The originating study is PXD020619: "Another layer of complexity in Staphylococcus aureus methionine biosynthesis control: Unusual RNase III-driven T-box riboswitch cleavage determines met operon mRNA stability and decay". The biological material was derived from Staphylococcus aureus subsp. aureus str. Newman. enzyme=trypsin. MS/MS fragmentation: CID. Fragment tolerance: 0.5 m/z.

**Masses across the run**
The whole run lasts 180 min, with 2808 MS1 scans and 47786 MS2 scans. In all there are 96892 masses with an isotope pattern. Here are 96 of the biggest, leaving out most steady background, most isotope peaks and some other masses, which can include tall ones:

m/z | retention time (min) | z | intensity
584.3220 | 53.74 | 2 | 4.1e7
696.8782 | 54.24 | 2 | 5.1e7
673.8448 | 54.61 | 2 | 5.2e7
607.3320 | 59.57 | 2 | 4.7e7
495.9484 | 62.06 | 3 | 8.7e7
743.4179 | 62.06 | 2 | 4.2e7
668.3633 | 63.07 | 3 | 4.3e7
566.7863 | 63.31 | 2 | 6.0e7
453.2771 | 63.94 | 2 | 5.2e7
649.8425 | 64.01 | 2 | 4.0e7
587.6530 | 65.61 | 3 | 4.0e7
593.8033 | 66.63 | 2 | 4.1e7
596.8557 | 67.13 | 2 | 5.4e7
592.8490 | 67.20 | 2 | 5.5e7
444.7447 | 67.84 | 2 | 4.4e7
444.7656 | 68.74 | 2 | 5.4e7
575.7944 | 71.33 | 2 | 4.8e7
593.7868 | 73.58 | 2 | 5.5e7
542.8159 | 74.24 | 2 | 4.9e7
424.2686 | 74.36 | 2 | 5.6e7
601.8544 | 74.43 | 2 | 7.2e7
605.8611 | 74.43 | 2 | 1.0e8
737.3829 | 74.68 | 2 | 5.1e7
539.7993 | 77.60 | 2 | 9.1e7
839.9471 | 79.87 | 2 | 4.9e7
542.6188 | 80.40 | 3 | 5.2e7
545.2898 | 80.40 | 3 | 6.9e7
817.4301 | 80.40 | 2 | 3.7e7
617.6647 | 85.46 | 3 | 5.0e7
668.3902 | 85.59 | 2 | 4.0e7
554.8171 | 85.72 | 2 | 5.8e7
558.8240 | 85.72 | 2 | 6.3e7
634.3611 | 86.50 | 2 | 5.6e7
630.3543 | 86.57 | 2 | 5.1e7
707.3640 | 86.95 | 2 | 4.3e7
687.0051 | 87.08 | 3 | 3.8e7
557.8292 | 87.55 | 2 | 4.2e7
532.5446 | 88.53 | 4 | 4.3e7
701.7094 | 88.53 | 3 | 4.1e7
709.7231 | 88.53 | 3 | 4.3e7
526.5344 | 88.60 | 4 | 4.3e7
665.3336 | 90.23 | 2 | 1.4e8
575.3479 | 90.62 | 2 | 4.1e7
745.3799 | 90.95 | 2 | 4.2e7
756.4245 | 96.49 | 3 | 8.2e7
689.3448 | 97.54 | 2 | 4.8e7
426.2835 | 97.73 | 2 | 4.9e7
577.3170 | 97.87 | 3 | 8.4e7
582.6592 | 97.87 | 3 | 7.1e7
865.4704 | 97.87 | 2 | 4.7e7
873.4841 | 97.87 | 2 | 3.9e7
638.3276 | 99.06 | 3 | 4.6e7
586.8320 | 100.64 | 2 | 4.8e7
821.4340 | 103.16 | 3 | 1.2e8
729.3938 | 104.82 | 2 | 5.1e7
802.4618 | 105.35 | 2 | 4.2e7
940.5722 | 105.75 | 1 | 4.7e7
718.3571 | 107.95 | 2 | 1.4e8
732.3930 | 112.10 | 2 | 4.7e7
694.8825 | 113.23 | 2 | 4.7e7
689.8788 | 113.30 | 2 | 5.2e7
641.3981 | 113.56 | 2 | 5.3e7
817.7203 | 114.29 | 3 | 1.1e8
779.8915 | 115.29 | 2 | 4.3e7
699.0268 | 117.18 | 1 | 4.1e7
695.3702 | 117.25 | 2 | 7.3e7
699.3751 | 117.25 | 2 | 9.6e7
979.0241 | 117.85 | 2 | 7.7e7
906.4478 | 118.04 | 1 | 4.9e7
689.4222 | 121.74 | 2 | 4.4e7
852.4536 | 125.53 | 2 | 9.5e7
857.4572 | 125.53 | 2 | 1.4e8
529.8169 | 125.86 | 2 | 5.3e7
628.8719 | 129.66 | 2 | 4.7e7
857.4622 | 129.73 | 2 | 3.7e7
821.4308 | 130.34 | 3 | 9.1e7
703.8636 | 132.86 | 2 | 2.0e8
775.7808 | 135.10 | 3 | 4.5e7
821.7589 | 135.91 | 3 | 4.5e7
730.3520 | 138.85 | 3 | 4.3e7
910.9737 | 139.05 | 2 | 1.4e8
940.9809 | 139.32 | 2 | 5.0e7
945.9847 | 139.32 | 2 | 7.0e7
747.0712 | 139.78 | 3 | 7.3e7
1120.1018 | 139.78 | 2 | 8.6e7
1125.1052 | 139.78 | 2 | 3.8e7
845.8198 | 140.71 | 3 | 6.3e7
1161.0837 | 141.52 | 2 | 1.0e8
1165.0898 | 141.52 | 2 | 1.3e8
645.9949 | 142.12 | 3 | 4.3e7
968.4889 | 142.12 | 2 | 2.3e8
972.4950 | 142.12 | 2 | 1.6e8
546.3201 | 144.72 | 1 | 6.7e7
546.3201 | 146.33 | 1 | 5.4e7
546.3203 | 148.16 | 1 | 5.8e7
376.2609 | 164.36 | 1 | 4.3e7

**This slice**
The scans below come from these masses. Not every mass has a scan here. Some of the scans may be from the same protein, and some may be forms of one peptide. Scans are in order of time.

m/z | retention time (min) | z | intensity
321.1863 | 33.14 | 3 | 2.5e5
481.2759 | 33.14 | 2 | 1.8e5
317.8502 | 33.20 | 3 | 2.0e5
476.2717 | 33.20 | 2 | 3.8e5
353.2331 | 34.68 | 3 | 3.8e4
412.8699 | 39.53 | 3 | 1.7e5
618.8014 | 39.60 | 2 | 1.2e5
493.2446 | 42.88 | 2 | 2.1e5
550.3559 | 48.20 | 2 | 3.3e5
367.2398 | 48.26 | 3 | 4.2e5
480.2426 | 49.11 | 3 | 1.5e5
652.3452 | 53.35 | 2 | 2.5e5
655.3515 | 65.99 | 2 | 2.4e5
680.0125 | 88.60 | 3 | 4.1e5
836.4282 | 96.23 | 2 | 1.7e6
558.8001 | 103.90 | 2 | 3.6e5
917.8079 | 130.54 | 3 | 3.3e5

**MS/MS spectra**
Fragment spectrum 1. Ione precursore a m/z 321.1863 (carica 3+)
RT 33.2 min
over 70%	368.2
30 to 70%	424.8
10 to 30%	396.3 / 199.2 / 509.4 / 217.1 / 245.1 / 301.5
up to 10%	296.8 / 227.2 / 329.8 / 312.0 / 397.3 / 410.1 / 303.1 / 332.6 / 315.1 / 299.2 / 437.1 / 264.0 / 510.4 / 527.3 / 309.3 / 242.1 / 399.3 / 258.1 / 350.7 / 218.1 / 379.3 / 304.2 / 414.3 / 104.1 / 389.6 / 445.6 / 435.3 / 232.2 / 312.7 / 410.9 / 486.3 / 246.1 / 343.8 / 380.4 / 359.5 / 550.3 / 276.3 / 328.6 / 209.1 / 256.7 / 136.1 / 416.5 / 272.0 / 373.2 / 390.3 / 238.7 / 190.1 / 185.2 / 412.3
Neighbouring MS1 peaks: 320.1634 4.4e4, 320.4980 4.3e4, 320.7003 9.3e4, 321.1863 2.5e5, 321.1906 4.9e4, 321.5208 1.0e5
Suggested sequence: LIAHLDNR[Label:13C(6)15N(4)]
Probability correct: 0.99
Ions assigned: 368.2 [y_6 2+], 424.8 [y_7 2+], 396.3 [y_3-H2O], 199.2 [a_2], 227.2 [b_2], 397.3 [y_3-H2O isotope], 299.2 [y_2], 264.0 [y_4 2+], 527.3 [y_4]

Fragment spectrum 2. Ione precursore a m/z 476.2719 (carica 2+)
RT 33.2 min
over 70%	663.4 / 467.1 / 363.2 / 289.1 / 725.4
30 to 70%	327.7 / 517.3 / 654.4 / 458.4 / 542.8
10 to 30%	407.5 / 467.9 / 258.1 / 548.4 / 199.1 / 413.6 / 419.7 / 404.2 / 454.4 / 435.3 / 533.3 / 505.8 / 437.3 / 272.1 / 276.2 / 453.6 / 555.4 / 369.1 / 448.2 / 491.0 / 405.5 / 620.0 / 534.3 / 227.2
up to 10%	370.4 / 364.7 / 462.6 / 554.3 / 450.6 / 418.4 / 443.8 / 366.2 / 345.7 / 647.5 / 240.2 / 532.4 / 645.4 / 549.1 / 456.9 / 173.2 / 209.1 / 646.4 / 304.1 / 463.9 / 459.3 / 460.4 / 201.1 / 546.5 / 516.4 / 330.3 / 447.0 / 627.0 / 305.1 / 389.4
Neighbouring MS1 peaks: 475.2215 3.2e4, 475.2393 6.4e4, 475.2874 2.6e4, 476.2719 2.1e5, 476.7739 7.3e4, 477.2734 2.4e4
Relative to scan 1, the neutral mass is about 10.01 Da lighter. Shared peaks include scan 1's b_2. Moved by the same mass, divided by the ion's charge: scan 1's y_2 to 289.1, y_4 to 517.3, y_6 2+ to 363.2.
Suggested sequence: LIAHLDNR
Probability correct: 0.99
Ions assigned: 663.4 [b_6], 467.1 [p-H2O 2+], 363.2 [y_6 2+], 289.1 [y_2], 725.4 [y_6], 327.7 [y_5 2+], 517.3 [y_4], 654.4 [y_5], 548.4 [b_5], 199.1 [a_2], 404.2 [y_3], 435.3 [b_4], 272.1 [y_2-NH3], 227.2 [b_2], 645.4 [b_6-H2O]

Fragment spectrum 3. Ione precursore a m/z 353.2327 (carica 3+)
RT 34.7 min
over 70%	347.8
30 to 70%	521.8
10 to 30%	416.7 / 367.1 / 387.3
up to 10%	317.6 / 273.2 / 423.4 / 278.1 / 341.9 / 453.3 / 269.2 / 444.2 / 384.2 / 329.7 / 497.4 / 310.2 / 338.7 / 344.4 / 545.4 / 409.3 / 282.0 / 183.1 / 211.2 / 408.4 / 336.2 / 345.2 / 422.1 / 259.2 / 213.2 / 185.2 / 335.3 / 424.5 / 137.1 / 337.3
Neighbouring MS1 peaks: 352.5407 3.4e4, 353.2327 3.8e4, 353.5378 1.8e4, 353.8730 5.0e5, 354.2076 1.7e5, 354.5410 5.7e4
Suggested sequence: IVIVSAPGK[Label:13C(6)15N(2)]R[Label:13C(6)15N(4)]
Probability correct: 0.90
Ions assigned: 367.1 [y_7 2+], 317.6 [y_6 2+], 423.4 [y_8 2+]

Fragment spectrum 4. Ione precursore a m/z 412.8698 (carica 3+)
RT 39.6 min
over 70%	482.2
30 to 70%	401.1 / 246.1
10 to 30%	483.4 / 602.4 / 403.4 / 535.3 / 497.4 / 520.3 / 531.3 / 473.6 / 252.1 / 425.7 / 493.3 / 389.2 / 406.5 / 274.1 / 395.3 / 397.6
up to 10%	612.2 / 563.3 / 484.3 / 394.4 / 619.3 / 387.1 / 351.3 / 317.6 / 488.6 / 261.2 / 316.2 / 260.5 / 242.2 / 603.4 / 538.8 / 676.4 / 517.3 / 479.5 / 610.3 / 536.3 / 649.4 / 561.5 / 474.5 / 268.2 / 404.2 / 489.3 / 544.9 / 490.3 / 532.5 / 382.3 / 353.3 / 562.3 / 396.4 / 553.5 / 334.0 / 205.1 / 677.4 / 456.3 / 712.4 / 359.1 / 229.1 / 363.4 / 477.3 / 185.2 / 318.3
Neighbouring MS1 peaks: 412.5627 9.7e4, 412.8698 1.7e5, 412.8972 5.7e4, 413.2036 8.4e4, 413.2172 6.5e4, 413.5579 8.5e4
Suggested sequence: C[Carbamidomethyl]ILSNEMHPK[Label:13C(6)15N(2)]
Probability correct: 0.99
Ions assigned: 482.2 [y_8 2+], 246.1 [a_2], 520.3 [y_4], 252.1 [y_2], 425.7 [y_7 2+], 493.3 [b_8 2+], 389.2 [y_3], 274.1 [b_2], 387.1 [b_3], 538.8 [y_9 2+], 649.4 [y_5]

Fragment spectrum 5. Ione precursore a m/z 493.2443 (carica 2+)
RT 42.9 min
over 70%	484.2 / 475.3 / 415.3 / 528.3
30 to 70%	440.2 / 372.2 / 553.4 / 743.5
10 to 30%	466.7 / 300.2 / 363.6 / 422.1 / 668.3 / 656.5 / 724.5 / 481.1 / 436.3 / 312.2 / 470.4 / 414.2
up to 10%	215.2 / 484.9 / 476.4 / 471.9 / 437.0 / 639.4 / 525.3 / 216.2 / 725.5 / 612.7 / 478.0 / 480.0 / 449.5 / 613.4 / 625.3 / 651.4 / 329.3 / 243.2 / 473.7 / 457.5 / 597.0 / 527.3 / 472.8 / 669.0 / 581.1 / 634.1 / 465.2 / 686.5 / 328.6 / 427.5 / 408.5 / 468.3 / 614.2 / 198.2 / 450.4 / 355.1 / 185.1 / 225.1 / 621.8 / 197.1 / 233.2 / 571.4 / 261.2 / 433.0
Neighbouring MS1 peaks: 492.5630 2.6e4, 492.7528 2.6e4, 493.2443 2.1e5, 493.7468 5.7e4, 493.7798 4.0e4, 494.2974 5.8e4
Suggested sequence: ELSQLDDR[Label:13C(6)15N(4)]
Probability correct: 0.99
Ions assigned: 484.2 [p-H2O 2+], 415.3 [y_3], 528.3 [y_4], 440.2 [b_4-H2O], 372.2 [y_6 2+], 553.4 [b_5-H2O], 743.5 [y_6], 300.2 [y_2], 668.3 [b_6-H2O], 656.5 [y_5], 312.2 [b_3-H2O], 215.2 [a_2], 639.4 [y_5-NH3], 243.2 [b_2], 686.5 [b_6], 225.1 [b_2-H2O], 571.4 [b_5]

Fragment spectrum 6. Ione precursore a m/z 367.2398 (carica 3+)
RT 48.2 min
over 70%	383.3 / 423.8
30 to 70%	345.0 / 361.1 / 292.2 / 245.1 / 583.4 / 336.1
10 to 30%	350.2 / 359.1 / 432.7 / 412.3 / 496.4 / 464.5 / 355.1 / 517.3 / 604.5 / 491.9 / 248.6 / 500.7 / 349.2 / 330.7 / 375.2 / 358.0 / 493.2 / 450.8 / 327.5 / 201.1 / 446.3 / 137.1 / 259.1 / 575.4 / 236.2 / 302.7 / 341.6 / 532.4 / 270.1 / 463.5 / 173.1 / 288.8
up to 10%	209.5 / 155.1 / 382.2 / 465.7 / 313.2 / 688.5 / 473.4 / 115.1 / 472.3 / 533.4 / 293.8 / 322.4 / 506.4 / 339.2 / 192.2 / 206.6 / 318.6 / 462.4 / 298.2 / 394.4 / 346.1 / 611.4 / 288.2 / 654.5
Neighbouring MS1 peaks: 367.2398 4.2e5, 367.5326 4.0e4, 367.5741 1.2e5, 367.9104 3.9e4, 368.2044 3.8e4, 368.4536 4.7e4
Suggested sequence: VK[Label:13C(6)15N(2)]PIASIIDK[Label:13C(6)15N(2)]
Probability correct: 0.99
Ions assigned: 383.3 [y_3], 292.2 [y_5 2+], 583.4 [y_5], 496.4 [y_4], 464.5 [b_9-H2O 2+], 517.3 [b_5], 604.5 [b_6], 446.3 [b_4], 236.2 [b_2], 302.7 [b_6 2+], 270.1 [y_2], 155.1 [y_1], 473.4 [b_9 2+], 293.8 [b_6-H2O 2+], 192.2 [y_3 2+], 654.5 [y_6]

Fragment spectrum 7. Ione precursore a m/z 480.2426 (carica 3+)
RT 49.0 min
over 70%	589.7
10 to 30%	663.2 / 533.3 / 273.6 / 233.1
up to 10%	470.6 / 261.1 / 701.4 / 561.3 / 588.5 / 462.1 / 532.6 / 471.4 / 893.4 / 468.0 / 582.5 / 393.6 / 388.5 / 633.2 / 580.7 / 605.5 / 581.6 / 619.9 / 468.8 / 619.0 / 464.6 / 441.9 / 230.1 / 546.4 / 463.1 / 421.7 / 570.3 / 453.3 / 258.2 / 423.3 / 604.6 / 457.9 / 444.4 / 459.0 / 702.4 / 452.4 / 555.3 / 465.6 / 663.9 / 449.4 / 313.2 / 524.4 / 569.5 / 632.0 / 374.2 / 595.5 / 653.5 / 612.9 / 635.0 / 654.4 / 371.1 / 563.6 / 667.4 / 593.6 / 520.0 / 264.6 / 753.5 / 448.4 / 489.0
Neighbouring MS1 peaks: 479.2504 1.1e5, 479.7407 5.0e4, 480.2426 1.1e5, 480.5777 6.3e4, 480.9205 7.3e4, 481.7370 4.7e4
Suggested sequence: IFIC[Carbamidomethyl]EDDPK[Label:13C(6)15N(2)]QR[Label:13C(6)15N(4)]
Probability correct: 0.99
Ions assigned: 589.7 [y_9 2+], 663.2 [b_5 or y_10 2+], 533.3 [y_8 2+], 273.6 [y_4 2+], 233.1 [a_2], 261.1 [b_2], 893.4 [b_7], 546.4 [y_4], 453.3 [y_7 2+]

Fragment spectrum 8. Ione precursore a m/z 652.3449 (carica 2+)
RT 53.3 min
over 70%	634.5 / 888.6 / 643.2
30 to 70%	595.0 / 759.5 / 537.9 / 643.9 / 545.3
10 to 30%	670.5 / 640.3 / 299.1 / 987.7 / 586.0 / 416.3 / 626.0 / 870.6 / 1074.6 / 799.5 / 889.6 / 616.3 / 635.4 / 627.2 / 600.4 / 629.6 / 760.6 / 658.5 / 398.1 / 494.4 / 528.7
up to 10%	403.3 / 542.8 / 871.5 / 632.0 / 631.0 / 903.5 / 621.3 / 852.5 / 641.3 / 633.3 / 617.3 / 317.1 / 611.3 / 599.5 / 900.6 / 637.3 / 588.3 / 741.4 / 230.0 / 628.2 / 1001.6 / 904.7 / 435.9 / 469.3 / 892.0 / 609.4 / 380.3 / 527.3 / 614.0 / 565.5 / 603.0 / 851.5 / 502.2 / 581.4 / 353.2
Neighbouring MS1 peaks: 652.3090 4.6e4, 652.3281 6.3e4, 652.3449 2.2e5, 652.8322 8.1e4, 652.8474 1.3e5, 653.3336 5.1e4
Suggested sequence: DNSVETIELKR
Probability correct: 0.99
Ions assigned: 888.6 [y_7], 643.2 [p-H2O 2+], 595.0 [y_10 2+], 759.5 [y_6], 537.9 [y_9 2+], 545.3 [y_4 or b_5], 299.1 [b_3-H2O], 987.7 [y_8], 586.0 [y_10-H2O 2+], 416.3 [b_4 or y_3], 870.6 [y_7-H2O or b_8-H2O], 1074.6 [y_9], 889.6 [y_7 isotope], 760.6 [y_6 isotope], 658.5 [y_5], 398.1 [b_4-H2O], 494.4 [y_8 2+], 317.1 [b_3], 230.0 [b_2], 1001.6 [b_9]

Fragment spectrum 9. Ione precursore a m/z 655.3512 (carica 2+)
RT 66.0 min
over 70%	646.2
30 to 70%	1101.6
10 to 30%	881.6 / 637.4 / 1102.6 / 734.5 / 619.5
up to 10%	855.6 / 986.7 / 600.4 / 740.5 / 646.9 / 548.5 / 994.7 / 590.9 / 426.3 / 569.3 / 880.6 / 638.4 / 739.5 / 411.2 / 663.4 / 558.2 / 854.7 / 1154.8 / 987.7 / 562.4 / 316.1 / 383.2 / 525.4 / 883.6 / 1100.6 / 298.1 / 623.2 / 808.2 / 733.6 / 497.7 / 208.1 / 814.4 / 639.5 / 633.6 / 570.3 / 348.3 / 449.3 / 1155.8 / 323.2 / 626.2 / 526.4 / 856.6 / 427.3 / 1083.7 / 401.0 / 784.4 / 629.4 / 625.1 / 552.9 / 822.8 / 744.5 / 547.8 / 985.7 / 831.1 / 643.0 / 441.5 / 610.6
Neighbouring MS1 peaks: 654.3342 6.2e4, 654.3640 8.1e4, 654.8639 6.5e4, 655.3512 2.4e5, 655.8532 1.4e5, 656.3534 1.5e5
Suggested sequence: EGEIFADVTGK[Label:13C(6)15N(2)]K[Label:13C(6)15N(2)]
Probability correct: 0.99
Ions assigned: 646.2 [p-H2O 2+], 881.6 [y_8], 734.5 [y_7], 548.5 [y_5], 994.7 [y_9], 590.9 [y_11 2+], 411.2 [b_4-H2O], 663.4 [y_6], 316.1 [b_3], 298.1 [b_3-H2O], 348.3 [y_3], 449.3 [y_4], 629.4 [b_6-H2O]

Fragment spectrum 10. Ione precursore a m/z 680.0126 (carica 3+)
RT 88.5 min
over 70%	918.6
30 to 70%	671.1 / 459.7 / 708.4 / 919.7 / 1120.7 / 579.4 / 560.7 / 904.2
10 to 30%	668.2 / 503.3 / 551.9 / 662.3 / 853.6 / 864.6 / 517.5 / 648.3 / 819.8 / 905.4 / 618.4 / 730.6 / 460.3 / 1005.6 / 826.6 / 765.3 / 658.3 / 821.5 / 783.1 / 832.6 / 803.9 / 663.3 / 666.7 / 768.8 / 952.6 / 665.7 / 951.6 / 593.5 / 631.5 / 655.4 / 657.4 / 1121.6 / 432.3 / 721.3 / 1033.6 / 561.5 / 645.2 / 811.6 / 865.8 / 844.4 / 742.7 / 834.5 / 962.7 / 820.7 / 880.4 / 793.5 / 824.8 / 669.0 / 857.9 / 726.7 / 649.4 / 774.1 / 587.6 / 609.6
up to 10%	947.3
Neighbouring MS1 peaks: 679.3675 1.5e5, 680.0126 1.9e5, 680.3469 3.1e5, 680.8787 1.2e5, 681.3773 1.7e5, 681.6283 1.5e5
Suggested sequence: KQYEVGEQASPIEFVTGR
Probability correct: 0.99
Ions assigned: 918.6 [y_8], 708.4 [y_6], 919.7 [y_8 isotope], 1120.7 [b_10], 579.4 [y_5], 560.7 [b_10 2+], 904.2 [b_16 2+], 503.3 [y_9 2+], 853.6 [b_15 2+], 517.5 [b_9 2+], 648.3 [b_5], 730.6 [b_13 2+], 1005.6 [y_9], 821.5 [y_7], 803.9 [b_14 2+], 1121.6 [b_10 isotope], 432.3 [y_4], 1033.6 [b_9], 834.5 [b_7], 649.4 [b_5 isotope], 609.6 [b_11 2+]

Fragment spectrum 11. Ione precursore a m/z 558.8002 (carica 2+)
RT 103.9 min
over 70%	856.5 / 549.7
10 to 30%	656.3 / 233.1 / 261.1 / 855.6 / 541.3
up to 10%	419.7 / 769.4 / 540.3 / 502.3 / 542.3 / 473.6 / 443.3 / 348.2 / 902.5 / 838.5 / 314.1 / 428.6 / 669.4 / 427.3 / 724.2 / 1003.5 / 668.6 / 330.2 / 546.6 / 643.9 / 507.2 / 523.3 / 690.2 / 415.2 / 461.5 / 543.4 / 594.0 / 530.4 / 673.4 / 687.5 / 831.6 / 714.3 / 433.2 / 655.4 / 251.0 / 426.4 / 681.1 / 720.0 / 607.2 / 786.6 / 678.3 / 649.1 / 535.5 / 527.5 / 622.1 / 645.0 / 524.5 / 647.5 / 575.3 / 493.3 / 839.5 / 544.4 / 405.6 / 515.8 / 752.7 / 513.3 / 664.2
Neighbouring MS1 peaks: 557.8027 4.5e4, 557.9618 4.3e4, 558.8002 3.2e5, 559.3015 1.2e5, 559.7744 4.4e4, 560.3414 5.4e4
Suggested sequence: LFSLNDLER[Label:13C(6)15N(4)]
Probability correct: 0.99
Ions assigned: 856.5 [y_7], 549.7 [p-H2O 2+], 656.3 [y_5], 233.1 [a_2], 261.1 [b_2], 419.7 [y_7-H2O 2+], 769.4 [y_6], 502.3 [y_8 2+], 443.3 [b_4-H2O], 348.2 [b_3], 838.5 [y_7-H2O], 314.1 [y_2], 427.3 [y_3], 1003.5 [y_8], 330.2 [b_3-H2O], 673.4 [b_6-NH3]

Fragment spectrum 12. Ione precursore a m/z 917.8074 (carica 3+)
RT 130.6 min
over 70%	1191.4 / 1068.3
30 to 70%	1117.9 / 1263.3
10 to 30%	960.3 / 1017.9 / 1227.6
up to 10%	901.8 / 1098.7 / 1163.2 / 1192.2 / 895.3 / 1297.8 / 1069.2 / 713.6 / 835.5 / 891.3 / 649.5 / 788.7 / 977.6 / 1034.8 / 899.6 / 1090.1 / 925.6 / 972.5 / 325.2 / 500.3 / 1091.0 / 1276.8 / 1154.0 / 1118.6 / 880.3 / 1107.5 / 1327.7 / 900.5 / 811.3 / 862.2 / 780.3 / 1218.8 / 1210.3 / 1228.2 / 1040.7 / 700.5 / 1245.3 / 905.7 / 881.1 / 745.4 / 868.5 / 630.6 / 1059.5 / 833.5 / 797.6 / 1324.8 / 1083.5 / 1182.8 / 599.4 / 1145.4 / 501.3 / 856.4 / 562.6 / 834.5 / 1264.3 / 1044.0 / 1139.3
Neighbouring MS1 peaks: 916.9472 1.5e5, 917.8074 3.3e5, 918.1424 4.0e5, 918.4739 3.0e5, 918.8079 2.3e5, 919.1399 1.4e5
Suggested sequence: EAGIFVTDVPQEAQILDSAYSEIKK
Probability correct: 0.90
Ions assigned: 1191.4 [y_21 2+], 1068.3 [y_19 2+], 1117.9 [y_20 2+], 960.3 [y_17 2+], 1017.9 [y_18 2+], 901.8 [y_16-H2O 2+], 925.6 [y_8], 862.2 [y_15 2+], 833.5 [b_8], 599.4 [b_6-H2O]

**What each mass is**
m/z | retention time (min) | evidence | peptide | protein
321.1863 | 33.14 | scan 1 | LIAHLDNR[Label:13C(6)15N(4)] | agrA
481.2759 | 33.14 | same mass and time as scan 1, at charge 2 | LIAHLDNR[Label:13C(6)15N(4)] | agrA
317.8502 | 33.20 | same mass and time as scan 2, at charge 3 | LIAHLDNR | agrA
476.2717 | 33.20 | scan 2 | LIAHLDNR | agrA
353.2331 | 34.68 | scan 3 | IVIVSAPGK[Label:13C(6)15N(2)]R[Label:13C(6)15N(4)] | thrA
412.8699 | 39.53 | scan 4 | C[Carbamidomethyl]ILSNEMHPK[Label:13C(6)15N(2)] | ylxR
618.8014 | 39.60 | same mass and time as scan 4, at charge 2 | C[Carbamidomethyl]ILSNEMHPK[Label:13C(6)15N(2)] | ylxR
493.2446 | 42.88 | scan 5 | ELSQLDDR[Label:13C(6)15N(4)] | agrA
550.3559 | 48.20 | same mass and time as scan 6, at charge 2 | VK[Label:13C(6)15N(2)]PIASIIDK[Label:13C(6)15N(2)] | GTP diphosphokinase (A0A0H3KBW0)
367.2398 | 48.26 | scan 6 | VK[Label:13C(6)15N(2)]PIASIIDK[Label:13C(6)15N(2)] | GTP diphosphokinase (A0A0H3KBW0)
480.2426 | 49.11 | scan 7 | IFIC[Carbamidomethyl]EDDPK[Label:13C(6)15N(2)]QR[Label:13C(6)15N(4)] | agrA
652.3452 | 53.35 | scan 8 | DNSVETIELKR | agrA
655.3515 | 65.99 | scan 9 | EGEIFADVTGK[Label:13C(6)15N(2)]K[Label:13C(6)15N(2)] | ylxR
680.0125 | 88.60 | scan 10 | KQYEVGEQASPIEFVTGR | GTP diphosphokinase (A0A0H3KBW0)
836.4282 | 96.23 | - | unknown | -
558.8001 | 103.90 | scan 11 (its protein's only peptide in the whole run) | LFSLNDLER[Label:13C(6)15N(4)] | glnR (rests on one peptide)
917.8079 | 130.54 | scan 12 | EAGIFVTDVPQEAQILDSAYSEIKK | thrA

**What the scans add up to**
- Scans 1, 2, 5, 7 and 8: 4 peptides of Accessory gene regulator protein A (agrA, P0A0I7). These scans cover residues 3-13, 137-147, 171-178 and 188-195 of its 238 residues.
- Scans 3 and 12: 2 peptides of Aspartokinase (thrA, A0A0H3KCK0). These scans cover residues 36-45 and 149-173 of its 464 residues.
- Scans 4 and 9: 2 peptides of DNA-binding protein (ylxR, W8TU12). These scans cover residues 11-20 and 31-42 of its 94 residues.
- Scans 6 and 10: 2 peptides of GTP diphosphokinase (NWMN_0876, A0A0H3KBW0). These scans cover residues 27-54 of its 211 residues.